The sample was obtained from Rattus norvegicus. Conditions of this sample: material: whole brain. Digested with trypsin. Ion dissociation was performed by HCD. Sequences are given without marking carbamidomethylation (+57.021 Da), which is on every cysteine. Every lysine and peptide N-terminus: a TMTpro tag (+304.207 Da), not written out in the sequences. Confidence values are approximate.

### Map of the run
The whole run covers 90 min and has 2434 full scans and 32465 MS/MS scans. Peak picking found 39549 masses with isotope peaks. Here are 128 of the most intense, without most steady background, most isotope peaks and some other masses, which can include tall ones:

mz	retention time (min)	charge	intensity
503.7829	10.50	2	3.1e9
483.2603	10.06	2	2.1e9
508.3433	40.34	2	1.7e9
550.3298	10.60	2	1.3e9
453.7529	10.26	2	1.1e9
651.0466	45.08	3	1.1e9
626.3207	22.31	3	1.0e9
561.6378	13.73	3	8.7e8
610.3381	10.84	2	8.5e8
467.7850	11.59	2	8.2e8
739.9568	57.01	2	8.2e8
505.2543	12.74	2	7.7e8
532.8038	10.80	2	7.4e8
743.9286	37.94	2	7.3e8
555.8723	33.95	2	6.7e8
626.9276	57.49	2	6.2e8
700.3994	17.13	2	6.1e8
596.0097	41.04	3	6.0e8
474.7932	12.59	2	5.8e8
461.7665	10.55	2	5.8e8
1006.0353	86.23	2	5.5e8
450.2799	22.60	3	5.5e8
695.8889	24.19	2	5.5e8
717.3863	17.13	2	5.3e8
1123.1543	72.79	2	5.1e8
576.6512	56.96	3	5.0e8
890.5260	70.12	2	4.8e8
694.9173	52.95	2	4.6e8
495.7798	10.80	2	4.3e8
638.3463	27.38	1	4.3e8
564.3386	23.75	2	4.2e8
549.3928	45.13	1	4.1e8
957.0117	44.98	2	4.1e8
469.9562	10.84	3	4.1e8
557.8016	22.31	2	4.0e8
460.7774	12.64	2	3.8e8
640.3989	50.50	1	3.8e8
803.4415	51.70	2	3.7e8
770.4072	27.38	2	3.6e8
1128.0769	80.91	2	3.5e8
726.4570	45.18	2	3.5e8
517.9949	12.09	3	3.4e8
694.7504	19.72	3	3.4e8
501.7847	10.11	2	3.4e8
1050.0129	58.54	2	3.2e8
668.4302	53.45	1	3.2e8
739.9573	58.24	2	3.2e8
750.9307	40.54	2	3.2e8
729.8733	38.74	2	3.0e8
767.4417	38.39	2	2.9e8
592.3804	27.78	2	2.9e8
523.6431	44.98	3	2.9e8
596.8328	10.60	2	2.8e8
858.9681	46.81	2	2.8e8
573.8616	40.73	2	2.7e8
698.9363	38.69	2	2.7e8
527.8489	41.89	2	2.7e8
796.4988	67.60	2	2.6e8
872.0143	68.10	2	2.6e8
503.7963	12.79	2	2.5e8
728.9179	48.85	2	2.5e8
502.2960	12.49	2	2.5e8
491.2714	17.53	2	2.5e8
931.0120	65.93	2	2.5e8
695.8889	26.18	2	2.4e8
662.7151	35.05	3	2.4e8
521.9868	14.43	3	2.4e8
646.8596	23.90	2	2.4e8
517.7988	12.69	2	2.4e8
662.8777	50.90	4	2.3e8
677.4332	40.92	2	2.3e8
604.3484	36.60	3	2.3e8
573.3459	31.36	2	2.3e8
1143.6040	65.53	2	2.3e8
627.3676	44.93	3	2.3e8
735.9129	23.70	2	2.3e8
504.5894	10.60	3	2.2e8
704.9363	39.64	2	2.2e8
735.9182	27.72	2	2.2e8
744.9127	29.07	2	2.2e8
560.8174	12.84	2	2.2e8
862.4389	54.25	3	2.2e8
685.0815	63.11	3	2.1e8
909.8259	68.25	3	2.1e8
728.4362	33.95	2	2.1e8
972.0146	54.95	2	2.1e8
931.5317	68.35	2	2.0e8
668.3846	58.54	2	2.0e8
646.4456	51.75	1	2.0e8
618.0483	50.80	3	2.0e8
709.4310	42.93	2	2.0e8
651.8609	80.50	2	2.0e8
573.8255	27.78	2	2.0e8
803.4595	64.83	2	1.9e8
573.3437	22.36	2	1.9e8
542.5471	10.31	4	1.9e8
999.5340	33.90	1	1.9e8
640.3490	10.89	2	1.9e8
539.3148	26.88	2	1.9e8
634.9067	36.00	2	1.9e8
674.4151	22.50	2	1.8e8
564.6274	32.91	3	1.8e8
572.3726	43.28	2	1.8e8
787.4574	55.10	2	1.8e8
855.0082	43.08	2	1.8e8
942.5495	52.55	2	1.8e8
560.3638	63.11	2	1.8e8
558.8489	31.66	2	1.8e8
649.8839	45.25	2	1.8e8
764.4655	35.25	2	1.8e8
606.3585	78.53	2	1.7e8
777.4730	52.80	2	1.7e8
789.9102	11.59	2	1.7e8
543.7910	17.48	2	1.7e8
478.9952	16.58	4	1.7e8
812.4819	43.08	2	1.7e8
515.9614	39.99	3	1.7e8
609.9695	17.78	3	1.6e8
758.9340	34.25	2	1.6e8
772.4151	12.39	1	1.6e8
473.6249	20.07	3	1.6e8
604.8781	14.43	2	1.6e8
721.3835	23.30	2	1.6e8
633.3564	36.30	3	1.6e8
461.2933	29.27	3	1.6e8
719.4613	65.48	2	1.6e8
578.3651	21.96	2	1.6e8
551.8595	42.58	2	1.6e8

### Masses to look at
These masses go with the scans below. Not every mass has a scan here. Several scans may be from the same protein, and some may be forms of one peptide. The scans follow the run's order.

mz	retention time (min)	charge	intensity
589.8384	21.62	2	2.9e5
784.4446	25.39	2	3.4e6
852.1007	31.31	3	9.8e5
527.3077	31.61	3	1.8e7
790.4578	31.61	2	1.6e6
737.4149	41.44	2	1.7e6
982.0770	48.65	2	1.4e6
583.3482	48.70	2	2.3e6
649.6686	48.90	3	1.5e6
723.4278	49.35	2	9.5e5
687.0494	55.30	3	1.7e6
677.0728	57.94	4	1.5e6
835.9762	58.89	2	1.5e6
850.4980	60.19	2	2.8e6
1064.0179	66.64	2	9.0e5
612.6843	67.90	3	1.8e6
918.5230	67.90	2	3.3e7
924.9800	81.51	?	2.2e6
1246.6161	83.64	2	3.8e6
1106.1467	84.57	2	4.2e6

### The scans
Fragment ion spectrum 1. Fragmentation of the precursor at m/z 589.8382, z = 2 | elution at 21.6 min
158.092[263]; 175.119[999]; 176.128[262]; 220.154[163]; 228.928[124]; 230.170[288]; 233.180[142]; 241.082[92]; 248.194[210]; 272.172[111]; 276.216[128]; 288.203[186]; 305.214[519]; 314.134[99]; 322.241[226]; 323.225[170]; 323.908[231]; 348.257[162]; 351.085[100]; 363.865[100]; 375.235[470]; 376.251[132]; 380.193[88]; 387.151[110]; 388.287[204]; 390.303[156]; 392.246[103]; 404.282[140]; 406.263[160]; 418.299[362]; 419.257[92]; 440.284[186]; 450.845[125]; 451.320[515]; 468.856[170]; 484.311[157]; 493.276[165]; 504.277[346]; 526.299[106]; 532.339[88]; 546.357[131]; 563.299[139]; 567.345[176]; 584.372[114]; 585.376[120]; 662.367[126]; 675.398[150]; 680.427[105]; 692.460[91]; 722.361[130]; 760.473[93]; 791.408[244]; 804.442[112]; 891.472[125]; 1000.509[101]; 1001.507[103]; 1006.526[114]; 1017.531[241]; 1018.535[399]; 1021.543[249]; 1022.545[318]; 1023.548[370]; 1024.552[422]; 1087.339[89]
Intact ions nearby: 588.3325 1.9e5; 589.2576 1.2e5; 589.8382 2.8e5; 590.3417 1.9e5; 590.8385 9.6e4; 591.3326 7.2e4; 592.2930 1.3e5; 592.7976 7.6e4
Possible peptides:
1) IQEESLR [50%]
2) LQEESLR [30%]
Mass alone cannot separate the I and L versions.
Peak annotations, assuming the first: {"y1-NH3": 158.092, "y1": 175.119, "y2": 288.203, "intact tag": 305.214, "y3": 375.235, "int QEE": 387.151, "a1": 390.303, "b1": 418.299, "y4": 504.277, "b2": 546.357, "b3": 675.398, "b4": 804.442, "b5": 891.472}

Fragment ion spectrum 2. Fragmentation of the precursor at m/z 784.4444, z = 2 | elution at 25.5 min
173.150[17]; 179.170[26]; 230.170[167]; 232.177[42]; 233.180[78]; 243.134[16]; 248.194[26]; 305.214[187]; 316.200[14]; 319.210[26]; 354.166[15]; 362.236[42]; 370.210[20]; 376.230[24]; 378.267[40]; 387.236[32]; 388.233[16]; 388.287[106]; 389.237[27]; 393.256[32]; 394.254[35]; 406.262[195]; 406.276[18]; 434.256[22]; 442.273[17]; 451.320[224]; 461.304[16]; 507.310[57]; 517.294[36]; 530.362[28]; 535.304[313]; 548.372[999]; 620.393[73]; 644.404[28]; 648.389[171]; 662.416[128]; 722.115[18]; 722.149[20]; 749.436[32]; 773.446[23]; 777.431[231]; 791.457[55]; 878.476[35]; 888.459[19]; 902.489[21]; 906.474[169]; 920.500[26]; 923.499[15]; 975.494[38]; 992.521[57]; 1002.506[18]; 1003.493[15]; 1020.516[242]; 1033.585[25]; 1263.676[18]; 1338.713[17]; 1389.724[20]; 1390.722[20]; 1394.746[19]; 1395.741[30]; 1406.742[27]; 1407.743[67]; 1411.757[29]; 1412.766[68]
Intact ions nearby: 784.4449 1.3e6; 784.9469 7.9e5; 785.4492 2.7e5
Possible peptides:
1) TELEENPK [99%]
Peak annotations: {"int EL": 243.134, "intact tag": 305.214, "a1": 378.267, "b1": 406.262, "y1": 451.320, "a2": 507.310, "y6(2+)": 517.294, "y2-H2O": 530.362, "b2": 535.304, "y2": 548.372, "a3": 620.393, "y3-H2O": 644.404, "b3": 648.389, "y3": 662.416, "a4": 749.436, "y4-H2O": 773.446, "b4": 777.431, "y4": 791.457, "a5": 878.476, "b5-H2O": 888.459, "y5-H2O": 902.489, "b5": 906.474, "y5": 920.500, "a6": 992.521, "b6-H2O": 1002.506, "b6-NH3": 1003.493, "b6": 1020.516, "y6": 1033.585}

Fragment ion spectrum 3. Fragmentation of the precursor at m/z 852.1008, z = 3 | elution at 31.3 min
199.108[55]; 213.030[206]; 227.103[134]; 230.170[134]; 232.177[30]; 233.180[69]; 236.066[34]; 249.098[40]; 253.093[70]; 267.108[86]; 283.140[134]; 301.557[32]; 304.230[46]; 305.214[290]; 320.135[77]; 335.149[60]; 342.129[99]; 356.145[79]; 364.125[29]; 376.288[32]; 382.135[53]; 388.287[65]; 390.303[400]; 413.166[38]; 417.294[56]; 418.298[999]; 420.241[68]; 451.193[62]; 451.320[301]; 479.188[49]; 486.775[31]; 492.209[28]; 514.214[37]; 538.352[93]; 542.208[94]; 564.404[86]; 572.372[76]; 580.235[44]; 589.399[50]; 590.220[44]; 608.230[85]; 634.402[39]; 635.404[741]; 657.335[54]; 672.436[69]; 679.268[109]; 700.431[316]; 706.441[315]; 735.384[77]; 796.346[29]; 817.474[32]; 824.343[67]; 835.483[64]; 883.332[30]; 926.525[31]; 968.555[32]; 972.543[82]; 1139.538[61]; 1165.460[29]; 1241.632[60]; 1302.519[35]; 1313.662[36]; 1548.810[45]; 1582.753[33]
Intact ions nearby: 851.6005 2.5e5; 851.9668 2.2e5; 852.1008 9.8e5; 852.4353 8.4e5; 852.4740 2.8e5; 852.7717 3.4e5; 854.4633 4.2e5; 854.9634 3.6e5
Possible peptides:
1) LPGQPEEGEPEDHEAPSK [99%]
Peak annotations: {"int PE-CO": 199.108, "int PE": 227.103, "int HE-H2O": 249.098, "int DH": 253.093, "int HE": 267.108, "int PGQ": 283.140, "intact tag": 305.214, "int PED": 342.129, "int PEE": 356.145, "int EDH-H2O": 364.125, "int EDH": 382.135, "a1": 390.303, "int PEEG": 413.166, "b1": 418.298, "y1": 451.320, "int PEDH": 479.188, "y6(2+)": 486.775, "y2": 538.352, "int PEEGE": 542.208, "b3": 572.372, "int PEDHE": 608.230, "y3": 635.404, "y9(2+)": 657.335, "a4": 672.436, "int PEDHEA": 679.268, "b4": 700.431, "y4": 706.441, "y5-H2O": 817.474, "y5": 835.483, "b6": 926.525, "y6": 972.543, "b9": 1241.632, "y9": 1313.662, "b12": 1582.753}

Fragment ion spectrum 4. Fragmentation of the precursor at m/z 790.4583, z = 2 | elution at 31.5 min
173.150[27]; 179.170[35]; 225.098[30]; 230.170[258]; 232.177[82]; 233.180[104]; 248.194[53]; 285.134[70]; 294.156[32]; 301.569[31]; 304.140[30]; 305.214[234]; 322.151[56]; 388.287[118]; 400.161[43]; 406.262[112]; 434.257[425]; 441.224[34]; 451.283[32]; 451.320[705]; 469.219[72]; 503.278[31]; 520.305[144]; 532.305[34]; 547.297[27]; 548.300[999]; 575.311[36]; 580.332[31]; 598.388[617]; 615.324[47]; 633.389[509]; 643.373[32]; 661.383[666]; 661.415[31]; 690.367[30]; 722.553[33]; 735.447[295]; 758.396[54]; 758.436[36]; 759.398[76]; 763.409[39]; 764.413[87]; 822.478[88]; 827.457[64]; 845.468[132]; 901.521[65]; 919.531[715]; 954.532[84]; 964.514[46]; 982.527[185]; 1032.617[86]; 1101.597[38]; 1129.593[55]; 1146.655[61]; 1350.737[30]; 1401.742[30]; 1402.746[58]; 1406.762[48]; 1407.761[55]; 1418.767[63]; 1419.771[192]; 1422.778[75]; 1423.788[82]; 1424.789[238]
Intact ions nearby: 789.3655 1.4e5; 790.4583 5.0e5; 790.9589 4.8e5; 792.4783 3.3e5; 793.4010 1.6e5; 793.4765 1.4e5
Possible peptides:
1) ENLPSHFK [99%]
Peak annotations: {"int SH": 225.098, "int HF": 285.134, "int PSH-H2O": 304.140, "intact tag": 305.214, "int PSH": 322.151, "a1": 406.262, "b1": 434.257, "y1": 451.320, "int PSHF": 469.219, "a2": 520.305, "b2": 548.300, "y2": 598.388, "a3": 633.389, "b3-H2O": 643.373, "b3": 661.383, "y3": 735.447, "b4": 758.436, "y4": 822.478, "b5-H2O": 827.457, "b5": 845.468, "y5-H2O": 901.521, "y5": 919.531, "a6": 954.532, "b6-H2O": 964.514, "b6": 982.527, "y6": 1032.617, "a7": 1101.597, "b7": 1129.593, "y7": 1146.655}

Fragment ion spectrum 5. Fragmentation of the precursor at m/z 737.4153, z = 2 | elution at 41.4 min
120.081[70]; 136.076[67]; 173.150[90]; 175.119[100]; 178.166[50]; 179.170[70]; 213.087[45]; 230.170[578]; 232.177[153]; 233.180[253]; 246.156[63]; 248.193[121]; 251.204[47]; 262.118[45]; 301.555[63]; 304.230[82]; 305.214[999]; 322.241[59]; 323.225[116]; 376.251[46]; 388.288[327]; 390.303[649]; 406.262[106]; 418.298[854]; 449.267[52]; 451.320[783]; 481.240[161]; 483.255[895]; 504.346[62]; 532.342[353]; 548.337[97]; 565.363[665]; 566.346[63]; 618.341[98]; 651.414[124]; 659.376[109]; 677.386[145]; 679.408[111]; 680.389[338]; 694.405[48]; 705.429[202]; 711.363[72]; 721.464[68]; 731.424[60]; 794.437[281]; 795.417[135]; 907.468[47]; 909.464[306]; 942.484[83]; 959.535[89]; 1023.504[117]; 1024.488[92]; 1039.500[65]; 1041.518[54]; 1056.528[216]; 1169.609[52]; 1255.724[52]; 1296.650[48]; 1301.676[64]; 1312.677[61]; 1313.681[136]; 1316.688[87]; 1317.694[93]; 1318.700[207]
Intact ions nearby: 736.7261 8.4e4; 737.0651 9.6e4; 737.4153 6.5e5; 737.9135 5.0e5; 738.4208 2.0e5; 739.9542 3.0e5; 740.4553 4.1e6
Possible peptides:
1) INFDDNK [99%]
Peak annotations: {"imm(F)": 120.081, "int NF": 262.118, "intact tag": 305.214, "a1": 390.303, "b1": 418.298, "y1": 451.320, "a2": 504.346, "b2": 532.342, "y2-NH3": 548.337, "y2": 565.363, "a3": 651.414, "b3": 679.408, "y3": 680.389, "b4": 794.437, "y4": 795.417, "b5": 909.464, "y5": 942.484, "b6": 1023.504, "y6-NH3": 1039.500, "y6": 1056.528}

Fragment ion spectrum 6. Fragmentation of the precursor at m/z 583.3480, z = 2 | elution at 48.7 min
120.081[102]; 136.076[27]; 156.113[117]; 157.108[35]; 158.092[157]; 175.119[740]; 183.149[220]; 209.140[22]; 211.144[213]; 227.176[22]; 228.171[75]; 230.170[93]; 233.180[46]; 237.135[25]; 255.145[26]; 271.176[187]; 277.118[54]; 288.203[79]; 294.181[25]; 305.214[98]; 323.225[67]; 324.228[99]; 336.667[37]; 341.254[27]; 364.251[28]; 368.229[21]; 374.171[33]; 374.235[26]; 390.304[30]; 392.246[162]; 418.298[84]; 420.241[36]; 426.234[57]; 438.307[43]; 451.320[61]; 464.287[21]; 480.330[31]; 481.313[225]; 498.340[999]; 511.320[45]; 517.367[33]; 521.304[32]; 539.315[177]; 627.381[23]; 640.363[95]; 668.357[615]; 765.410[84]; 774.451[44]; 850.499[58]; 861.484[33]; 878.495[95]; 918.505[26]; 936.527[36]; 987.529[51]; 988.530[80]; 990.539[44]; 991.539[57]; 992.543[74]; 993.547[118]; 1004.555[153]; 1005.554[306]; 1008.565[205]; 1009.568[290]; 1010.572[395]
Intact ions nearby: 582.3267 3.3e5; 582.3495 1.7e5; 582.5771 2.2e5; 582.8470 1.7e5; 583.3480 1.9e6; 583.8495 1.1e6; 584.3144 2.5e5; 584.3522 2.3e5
Possible peptides:
1) SFEPILR [99%]
Peak annotations: {"imm(F)": 120.081, "y1-H2O": 157.108, "y1-NH3": 158.092, "y1": 175.119, "int PI-CO": 183.149, "int PI": 211.144, "int IL": 227.176, "y2-NH3": 271.176, "int FE": 277.118, "y2": 288.203, "intact tag": 305.214, "int PIL": 324.228, "a1": 364.251, "int FEP": 374.171, "b1": 392.246, "y4-H2O": 480.330, "y4-NH3": 481.313, "y4": 498.340, "a2": 511.320, "b2-H2O": 521.304, "b2": 539.315, "y5": 627.381, "a3": 640.363, "b3": 668.357, "b4": 765.410, "y6": 774.451, "a5": 850.499, "b5": 878.495}

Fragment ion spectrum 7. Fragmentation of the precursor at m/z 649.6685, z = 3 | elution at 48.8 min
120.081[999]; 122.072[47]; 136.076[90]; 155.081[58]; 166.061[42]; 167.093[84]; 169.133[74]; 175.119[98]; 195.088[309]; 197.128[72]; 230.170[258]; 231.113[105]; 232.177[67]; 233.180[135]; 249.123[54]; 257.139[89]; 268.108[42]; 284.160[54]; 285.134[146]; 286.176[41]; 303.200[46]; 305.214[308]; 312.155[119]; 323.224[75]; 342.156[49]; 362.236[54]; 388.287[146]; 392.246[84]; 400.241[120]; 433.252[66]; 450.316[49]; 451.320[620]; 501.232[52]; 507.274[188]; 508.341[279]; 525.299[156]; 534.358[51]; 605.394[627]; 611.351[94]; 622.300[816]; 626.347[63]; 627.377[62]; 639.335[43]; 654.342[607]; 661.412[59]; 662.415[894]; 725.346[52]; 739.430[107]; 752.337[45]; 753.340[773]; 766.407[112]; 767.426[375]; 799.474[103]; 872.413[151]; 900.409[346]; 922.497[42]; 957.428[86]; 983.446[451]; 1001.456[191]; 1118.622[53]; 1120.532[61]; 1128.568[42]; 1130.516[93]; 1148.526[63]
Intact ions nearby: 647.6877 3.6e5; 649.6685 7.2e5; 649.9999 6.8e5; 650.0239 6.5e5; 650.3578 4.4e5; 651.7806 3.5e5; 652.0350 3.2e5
Possible peptides:
1) SDDMFTFHGPGK [99%]
Peak annotations: {"imm(F)": 120.081, "int GP": 155.081, "int HG-CO": 167.093, "int HG": 195.088, "int FT-H2O": 231.113, "int FT": 249.123, "int FH-CO": 257.139, "int FH": 285.134, "y3(2+)": 303.200, "intact tag": 305.214, "int FHG": 342.156, "b1": 392.246, "y5(2+)": 400.241, "y1": 451.320, "b2": 507.274, "y2": 508.341, "y3": 605.394, "b3": 622.300, "y9-H2O(2+)": 654.342, "y4": 662.415, "a4": 725.346, "b4": 753.340, "y5": 799.474, "a5": 872.413, "b5": 900.409, "b6-H2O": 983.446, "b6": 1001.456, "a7": 1120.532, "b7-H2O": 1130.516, "b7": 1148.526}

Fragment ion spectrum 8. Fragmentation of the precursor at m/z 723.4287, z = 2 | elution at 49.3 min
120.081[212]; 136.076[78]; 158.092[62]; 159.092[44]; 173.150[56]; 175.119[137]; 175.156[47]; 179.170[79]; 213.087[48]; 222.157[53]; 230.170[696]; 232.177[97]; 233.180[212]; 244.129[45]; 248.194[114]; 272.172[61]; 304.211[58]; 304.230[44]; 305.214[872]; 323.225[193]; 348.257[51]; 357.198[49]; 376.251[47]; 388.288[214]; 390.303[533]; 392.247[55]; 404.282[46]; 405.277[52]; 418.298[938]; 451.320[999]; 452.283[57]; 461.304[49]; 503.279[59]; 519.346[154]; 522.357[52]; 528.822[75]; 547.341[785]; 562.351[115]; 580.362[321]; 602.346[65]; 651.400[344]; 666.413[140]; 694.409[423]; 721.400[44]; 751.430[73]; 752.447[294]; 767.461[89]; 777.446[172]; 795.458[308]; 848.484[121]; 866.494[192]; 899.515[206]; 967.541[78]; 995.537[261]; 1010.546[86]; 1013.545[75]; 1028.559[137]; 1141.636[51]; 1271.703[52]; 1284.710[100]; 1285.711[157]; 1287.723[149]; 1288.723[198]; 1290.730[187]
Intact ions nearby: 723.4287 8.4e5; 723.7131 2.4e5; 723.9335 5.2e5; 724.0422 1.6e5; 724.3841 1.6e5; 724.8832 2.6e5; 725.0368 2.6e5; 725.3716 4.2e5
Possible peptides:
1) LEFTAEK [99%]
Peak annotations: {"imm(F)": 120.081, "intact tag": 305.214, "a1": 390.303, "b1": 418.298, "y1": 451.320, "a2": 519.346, "b2": 547.341, "y2-H2O": 562.351, "y2": 580.362, "y3": 651.400, "a3": 666.413, "b3": 694.409, "y4": 752.447, "a4": 767.461, "b4-H2O": 777.446, "b4": 795.458, "b5-H2O": 848.484, "b5": 866.494, "y5": 899.515, "a6": 967.541, "b6": 995.537, "y6-H2O": 1010.546, "y6": 1028.559}

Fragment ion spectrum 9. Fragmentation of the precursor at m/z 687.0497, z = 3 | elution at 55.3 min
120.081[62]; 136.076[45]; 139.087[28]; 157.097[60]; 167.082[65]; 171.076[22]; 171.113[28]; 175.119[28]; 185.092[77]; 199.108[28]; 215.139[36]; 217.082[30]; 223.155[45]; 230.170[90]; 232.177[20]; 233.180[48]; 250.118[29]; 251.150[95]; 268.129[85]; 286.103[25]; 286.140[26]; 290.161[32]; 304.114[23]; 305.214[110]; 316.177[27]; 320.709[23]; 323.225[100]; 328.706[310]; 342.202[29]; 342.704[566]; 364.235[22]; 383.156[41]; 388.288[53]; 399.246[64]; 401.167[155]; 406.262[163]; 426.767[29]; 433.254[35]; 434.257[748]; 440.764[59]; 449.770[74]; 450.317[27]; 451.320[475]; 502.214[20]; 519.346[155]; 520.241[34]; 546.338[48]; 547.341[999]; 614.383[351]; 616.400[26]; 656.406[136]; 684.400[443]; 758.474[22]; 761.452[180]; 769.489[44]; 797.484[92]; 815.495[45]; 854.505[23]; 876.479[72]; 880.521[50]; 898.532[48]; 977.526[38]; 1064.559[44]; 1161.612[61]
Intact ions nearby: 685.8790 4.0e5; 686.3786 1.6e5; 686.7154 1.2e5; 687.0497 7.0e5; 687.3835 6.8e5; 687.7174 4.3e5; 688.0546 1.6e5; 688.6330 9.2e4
Possible peptides:
1) EIHLTPSTDFYK [99%]
Peak annotations: {"imm(F)": 120.081, "imm(Y)": 136.076, "int PS-CO": 157.097, "int PS-H2O": 167.082, "int TP-CO": 171.113, "int PS": 185.092, "int TP": 199.108, "int LT": 215.139, "int TD": 217.082, "int IH-CO": 223.155, "int IH": 251.150, "int TPS-H2O": 268.129, "int STD-H2O": 286.103, "int TPS": 286.140, "int STD": 304.114, "intact tag": 305.214, "b3(2+)": 342.704, "int IHL": 364.235, "b4(2+)": 399.246, "int PSTD": 401.167, "a1": 406.262, "b1": 434.257, "b5-H2O(2+)": 440.764, "b5(2+)": 449.770, "y1": 451.320, "a2": 519.346, "b2": 547.341, "y2": 614.383, "a3": 656.406, "b3": 684.400, "y3": 761.452, "a4": 769.489, "b4": 797.484, "y4": 876.479, "b5-H2O": 880.521, "b5": 898.532, "y5": 977.526, "y6": 1064.559, "y7": 1161.612}

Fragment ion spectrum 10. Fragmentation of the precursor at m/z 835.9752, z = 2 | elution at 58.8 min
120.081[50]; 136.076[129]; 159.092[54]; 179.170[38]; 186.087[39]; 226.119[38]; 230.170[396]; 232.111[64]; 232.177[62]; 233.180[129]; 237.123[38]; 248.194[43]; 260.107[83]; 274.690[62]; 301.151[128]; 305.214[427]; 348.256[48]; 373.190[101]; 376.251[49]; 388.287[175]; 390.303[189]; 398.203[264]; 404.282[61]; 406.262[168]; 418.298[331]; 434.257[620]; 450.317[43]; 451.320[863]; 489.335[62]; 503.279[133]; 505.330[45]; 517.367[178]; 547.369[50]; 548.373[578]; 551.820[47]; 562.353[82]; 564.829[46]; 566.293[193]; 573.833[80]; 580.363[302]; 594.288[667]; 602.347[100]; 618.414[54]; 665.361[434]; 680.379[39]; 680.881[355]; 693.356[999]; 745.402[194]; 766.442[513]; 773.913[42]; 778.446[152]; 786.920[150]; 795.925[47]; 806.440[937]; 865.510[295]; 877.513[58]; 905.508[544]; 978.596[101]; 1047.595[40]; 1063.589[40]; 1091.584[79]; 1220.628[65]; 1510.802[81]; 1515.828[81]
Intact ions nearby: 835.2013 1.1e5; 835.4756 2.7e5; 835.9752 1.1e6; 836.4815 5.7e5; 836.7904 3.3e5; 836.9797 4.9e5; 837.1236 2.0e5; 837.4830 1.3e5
Possible peptides:
1) ECVIVWEK [99%]
Peak annotations: {"imm(W)": 159.092, "int CV-CO": 232.111, "int CV": 260.107, "intact tag": 305.214, "int CVI": 373.190, "a1": 406.262, "b1": 434.257, "y1": 451.320, "y2-H2O": 562.353, "a2": 566.293, "y2": 580.363, "b2": 594.288, "a3": 665.361, "b3": 693.356, "y3": 766.442, "a4": 778.446, "b4": 806.440, "y4": 865.510, "a5": 877.513, "b5": 905.508, "y5": 978.596, "a6": 1063.589, "b6": 1091.584, "b7": 1220.628}

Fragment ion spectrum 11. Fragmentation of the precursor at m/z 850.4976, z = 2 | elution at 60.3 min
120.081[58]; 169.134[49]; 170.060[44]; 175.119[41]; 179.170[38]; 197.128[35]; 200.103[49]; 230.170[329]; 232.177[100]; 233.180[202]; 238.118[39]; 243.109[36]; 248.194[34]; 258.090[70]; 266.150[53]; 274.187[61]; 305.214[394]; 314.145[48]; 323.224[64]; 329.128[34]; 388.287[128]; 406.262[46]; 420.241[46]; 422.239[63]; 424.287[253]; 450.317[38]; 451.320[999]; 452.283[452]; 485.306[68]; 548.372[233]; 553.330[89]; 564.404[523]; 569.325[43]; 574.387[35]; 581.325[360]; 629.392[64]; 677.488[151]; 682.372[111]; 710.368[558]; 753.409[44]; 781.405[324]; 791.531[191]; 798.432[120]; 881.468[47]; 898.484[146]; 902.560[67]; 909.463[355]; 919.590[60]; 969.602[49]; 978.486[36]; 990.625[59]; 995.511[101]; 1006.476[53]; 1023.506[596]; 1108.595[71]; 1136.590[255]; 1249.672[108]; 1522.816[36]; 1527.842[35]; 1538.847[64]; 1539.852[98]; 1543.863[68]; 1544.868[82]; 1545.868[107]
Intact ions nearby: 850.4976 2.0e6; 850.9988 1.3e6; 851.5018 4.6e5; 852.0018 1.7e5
Possible peptides:
1) FEEAQNILK [99%]
Peak annotations: {"imm(F)": 120.081, "int AQ": 200.103, "int QN": 243.109, "intact tag": 305.214, "int AQN": 314.145, "a1": 424.287, "y1": 451.320, "b1": 452.283, "a2": 553.330, "y2": 564.404, "b2": 581.325, "y3": 677.488, "a3": 682.372, "b3": 710.368, "a4": 753.409, "b4": 781.405, "y4": 791.531, "a5": 881.468, "y5-NH3": 902.560, "b5": 909.463, "y5": 919.590, "y6": 990.625, "a6": 995.511, "b6-NH3": 1006.476, "b6": 1023.506, "a7": 1108.595, "b7": 1136.590, "b8": 1249.672}

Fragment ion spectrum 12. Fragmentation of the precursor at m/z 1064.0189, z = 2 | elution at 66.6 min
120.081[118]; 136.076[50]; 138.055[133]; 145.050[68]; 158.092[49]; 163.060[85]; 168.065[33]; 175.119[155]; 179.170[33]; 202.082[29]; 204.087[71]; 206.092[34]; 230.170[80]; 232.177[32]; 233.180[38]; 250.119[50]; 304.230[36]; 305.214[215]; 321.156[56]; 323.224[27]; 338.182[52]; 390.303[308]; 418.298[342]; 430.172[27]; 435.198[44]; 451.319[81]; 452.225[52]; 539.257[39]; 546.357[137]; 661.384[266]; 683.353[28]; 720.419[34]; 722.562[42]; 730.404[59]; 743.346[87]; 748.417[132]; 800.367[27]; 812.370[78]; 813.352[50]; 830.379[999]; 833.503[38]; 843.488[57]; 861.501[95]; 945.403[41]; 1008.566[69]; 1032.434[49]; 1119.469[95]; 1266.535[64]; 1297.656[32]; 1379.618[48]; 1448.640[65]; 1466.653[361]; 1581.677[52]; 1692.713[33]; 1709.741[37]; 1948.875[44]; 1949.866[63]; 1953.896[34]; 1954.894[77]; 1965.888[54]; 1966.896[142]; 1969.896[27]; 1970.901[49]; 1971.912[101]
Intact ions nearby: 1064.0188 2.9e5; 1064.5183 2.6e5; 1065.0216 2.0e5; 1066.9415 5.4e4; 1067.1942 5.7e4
Possible peptides:
1) LQDSLFSSDSGFSNYR [99%]
Peak annotations: {"imm(F)": 120.081, "imm(Y)": 136.076, "y1-NH3": 158.092, "y1": 175.119, "int SN": 202.082, "intact tag": 305.214, "y2-NH3": 321.156, "y2": 338.182, "a1": 390.303, "b1": 418.298, "y3-NH3": 435.198, "y3": 452.225, "y4": 539.257, "b2": 546.357, "b3": 661.384, "a4": 720.419, "b4-H2O": 730.404, "y6": 743.346, "b4": 748.417, "y7-H2O": 812.370, "y7-NH3": 813.352, "y7": 830.379, "a5": 833.503, "b5-H2O": 843.488, "b5": 861.501, "y8": 945.403, "b6": 1008.566, "y9": 1032.434, "y10": 1119.469, "y11": 1266.535, "b9": 1297.656, "y12": 1379.618, "y13-H2O": 1448.640, "y13": 1466.653, "y14": 1581.677, "y15-NH3": 1692.713, "y15": 1709.741}

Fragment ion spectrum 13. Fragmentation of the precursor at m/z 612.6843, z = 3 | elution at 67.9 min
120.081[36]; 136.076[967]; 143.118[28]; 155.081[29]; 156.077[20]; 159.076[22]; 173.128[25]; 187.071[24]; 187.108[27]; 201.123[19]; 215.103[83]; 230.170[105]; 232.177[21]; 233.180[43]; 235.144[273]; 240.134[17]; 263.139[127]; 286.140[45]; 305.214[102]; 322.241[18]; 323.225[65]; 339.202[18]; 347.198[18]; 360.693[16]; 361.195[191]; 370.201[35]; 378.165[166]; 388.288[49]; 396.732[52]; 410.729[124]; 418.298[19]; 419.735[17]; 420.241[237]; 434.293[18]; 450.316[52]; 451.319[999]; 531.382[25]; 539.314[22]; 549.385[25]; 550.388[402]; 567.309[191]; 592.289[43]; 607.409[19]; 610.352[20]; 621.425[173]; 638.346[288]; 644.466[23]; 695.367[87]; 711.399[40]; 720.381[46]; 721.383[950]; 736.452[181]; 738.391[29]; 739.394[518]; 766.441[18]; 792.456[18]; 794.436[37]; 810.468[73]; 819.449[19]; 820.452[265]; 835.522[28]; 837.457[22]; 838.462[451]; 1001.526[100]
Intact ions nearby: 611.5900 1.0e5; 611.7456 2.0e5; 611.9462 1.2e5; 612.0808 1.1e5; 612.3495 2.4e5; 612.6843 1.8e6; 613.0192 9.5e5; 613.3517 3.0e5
Possible peptides:
1) DFATVYVDAVK [99%]
Peak annotations: {"imm(F)": 120.081, "imm(Y)": 136.076, "int DA-CO": 159.076, "int TV-CO": 173.128, "int DA": 187.071, "int VD-CO": 187.108, "int TV": 201.123, "int VD": 215.103, "int VY-CO": 235.144, "int VY": 263.139, "int VDA": 286.140, "intact tag": 305.214, "int YVD": 378.165, "b1": 420.241, "y1-NH3": 434.293, "y1": 451.319, "a2": 539.314, "y2": 550.388, "b2": 567.309, "a3": 610.352, "y3": 621.425, "b3": 638.346, "a4": 711.399, "b4-H2O": 721.383, "y4": 736.452, "b4": 739.394, "a5": 810.468, "b5-H2O": 820.452, "y5": 835.522, "b5": 838.462, "b6": 1001.526}

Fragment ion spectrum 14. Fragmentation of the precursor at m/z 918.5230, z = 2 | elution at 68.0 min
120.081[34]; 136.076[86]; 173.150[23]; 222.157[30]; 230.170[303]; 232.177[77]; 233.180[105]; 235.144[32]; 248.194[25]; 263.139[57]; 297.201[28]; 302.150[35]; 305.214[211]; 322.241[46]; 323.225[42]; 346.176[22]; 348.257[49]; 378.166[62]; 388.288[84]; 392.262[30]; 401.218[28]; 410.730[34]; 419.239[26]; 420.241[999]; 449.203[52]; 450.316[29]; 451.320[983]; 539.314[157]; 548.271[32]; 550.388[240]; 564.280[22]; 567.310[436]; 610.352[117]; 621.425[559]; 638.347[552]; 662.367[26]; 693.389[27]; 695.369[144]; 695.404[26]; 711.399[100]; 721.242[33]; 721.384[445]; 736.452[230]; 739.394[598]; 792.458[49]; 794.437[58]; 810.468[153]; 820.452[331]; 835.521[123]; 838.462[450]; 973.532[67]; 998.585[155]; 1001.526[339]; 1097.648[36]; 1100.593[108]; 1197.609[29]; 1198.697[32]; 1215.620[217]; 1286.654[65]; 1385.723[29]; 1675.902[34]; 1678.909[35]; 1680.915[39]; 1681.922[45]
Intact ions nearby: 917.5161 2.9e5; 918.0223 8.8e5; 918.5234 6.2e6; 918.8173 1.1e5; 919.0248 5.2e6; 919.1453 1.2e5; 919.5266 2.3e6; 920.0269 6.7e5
The same neutral mass as scan 13, at another charge and at about the same time. Recurring here: that scan's b4, b5, b6, y1, y2, y3, y4 and y5.
Possible peptides:
1) DFATVYVDAVK [99%]
Peak annotations: {"imm(F)": 120.081, "imm(Y)": 136.076, "int VY-CO": 235.144, "int VY": 263.139, "intact tag": 305.214, "int YVD": 378.166, "b1": 420.241, "int YVDA": 449.203, "y1": 451.320, "a2": 539.314, "y2": 550.388, "b2": 567.310, "a3": 610.352, "y3": 621.425, "b3": 638.347, "a4": 711.399, "b4-H2O": 721.384, "y4": 736.452, "b4": 739.394, "a5": 810.468, "b5-H2O": 820.452, "y5": 835.521, "b5": 838.462, "a6": 973.532, "y6": 998.585, "b6": 1001.526, "y7": 1097.648, "b7": 1100.593, "b8-H2O": 1197.609, "y8": 1198.697, "b8": 1215.620, "b9": 1286.654, "b10": 1385.723}

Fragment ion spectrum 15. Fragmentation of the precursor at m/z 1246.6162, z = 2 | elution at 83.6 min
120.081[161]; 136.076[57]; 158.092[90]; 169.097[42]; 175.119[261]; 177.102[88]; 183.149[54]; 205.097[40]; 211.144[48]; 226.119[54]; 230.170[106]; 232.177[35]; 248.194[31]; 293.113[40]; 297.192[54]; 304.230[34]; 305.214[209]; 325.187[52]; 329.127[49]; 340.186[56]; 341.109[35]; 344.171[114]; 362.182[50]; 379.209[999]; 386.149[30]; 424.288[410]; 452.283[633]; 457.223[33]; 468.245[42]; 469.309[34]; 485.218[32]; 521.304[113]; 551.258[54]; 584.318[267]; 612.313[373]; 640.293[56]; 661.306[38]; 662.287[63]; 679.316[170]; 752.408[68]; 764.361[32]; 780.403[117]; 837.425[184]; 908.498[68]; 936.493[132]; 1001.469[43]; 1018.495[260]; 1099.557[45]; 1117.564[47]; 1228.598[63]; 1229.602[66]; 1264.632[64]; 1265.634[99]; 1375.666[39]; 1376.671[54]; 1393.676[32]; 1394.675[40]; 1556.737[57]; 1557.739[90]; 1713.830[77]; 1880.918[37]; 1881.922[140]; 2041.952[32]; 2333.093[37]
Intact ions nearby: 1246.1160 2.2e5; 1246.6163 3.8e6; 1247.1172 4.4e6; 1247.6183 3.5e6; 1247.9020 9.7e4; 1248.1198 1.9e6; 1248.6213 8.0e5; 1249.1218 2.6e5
Possible peptides:
1) FCPAGVYEFVPLEQGDGFR [99%]
Peak annotations: {"imm(F)": 120.081, "imm(Y)": 136.076, "y1-NH3": 158.092, "int PA": 169.097, "y1": 175.119, "int GF-CO": 177.102, "int PL-CO": 183.149, "int GF": 205.097, "int PL": 211.144, "int PAG": 226.119, "int YE": 293.113, "intact tag": 305.214, "int PAGV": 325.187, "int CPA": 329.127, "int PLE": 340.186, "y3-NH3": 362.182, "y3": 379.209, "int CPAG": 386.149, "a1": 424.288, "b1": 452.283, "int PLEQ": 468.245, "y5": 551.258, "a2": 584.318, "b2": 612.313, "int PLEQGD": 640.293, "y6-H2O": 661.306, "y6-NH3": 662.287, "y6": 679.316, "a4": 752.408, "b4": 780.403, "b5": 837.425, "a6": 908.498, "b6": 936.493, "y9-NH3": 1001.469, "y9": 1018.495, "b7": 1099.557, "y10": 1117.564, "b8": 1228.598, "b8 13C": 1229.602, "y11": 1264.632, "y11 13C": 1265.634, "b9": 1375.666, "b9 13C": 1376.671, "y12": 1393.676, "y12 13C": 1394.675, "y13": 1556.737, "y13 13C": 1557.739, "y17": 1880.918}

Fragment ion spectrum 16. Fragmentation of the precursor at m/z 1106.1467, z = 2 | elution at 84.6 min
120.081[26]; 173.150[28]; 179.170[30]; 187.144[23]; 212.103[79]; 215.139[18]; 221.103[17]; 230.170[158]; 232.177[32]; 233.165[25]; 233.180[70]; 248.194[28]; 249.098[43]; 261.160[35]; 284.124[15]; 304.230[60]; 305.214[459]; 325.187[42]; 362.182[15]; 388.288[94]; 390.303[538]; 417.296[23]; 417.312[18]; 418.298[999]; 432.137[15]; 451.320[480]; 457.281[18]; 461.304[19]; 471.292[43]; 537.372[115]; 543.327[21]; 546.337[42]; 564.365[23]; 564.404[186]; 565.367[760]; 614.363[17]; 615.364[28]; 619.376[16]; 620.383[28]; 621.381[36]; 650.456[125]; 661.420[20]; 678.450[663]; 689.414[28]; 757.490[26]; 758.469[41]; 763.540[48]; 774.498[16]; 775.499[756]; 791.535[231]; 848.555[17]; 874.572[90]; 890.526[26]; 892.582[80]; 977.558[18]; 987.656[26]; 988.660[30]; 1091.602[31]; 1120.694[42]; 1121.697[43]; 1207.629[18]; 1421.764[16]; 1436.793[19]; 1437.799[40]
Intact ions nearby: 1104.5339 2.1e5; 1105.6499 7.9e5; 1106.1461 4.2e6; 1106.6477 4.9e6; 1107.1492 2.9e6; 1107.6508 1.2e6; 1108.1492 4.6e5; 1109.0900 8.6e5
Possible peptides:
1) IFLITLDNSDPNLK [99%]
Peak annotations: {"imm(F)": 120.081, "int IT-CO": 187.144, "int PN": 212.103, "int IT": 215.139, "int FL-CO": 233.165, "int FL": 261.160, "intact tag": 305.214, "int PNL": 325.187, "a1": 390.303, "b1": 418.298, "int DNSD": 432.137, "y1": 451.320, "a2": 537.372, "y2": 564.404, "b2": 565.367, "a3": 650.456, "y3-NH3": 661.420, "b3": 678.450, "y4-H2O": 757.490, "y4-NH3": 758.469, "a4": 763.540, "y4": 775.499, "b4": 791.535, "b5-H2O": 874.572, "y5": 890.526, "b5": 892.582, "y6": 977.558, "b6-H2O": 987.656, "b6-H2O 13C": 988.660, "y7": 1091.602, "b7": 1120.694, "b7 13C": 1121.697, "b10": 1436.793}

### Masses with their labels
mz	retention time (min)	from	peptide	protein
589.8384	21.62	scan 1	IQEESLR (only a guess)	Eif3c, if the peptide is right
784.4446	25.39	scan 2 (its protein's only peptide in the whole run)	TELEENPK	Pdcl3 (rests on one peptide)
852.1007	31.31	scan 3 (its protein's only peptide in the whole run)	LPGQPEEGEPEDHEAPSK	Lyar (rests on one peptide)
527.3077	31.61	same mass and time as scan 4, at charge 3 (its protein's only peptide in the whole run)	ENLPSHFK	Pip4k2c (rests on one peptide)
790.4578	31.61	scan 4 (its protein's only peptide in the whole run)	ENLPSHFK	Pip4k2c (rests on one peptide)
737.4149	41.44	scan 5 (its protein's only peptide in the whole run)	INFDDNK	Swap70 (rests on one peptide)
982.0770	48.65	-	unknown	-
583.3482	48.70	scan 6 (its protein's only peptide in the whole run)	SFEPILR	Zer1 (rests on one peptide)
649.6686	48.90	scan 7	SDDMFTFHGPGK	Ranbp2
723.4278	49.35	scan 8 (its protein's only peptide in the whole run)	LEFTAEK	Nup50 (rests on one peptide)
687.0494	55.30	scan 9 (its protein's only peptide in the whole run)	EIHLTPSTDFYK	Sec24a (rests on one peptide)
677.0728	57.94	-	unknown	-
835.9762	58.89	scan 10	ECVIVWEK	Ranbp2
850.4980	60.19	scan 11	FEEAQNILK	Ranbp2
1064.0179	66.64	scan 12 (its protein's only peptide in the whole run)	LQDSLFSSDSGFSNYR	Dgat1 (rests on one peptide)
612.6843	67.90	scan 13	DFATVYVDAVK	Apoa1
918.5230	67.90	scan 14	DFATVYVDAVK	Apoa1
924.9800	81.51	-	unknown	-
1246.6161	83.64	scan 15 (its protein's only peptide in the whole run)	FCPAGVYEFVPLEQGDGFR	Etfdh (rests on one peptide)
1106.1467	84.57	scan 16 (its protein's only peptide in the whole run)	IFLITLDNSDPNLK	Ube4a (rests on one peptide)

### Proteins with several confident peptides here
- Scans 7, 10 and 11: 3 peptides of E3 SUMO-protein ligase RanBP2 (Ranbp2, A0A8I5YC36). These scans cover residues 1122-1133, 1292-1300 and 2605-2612 of its 3114 residues.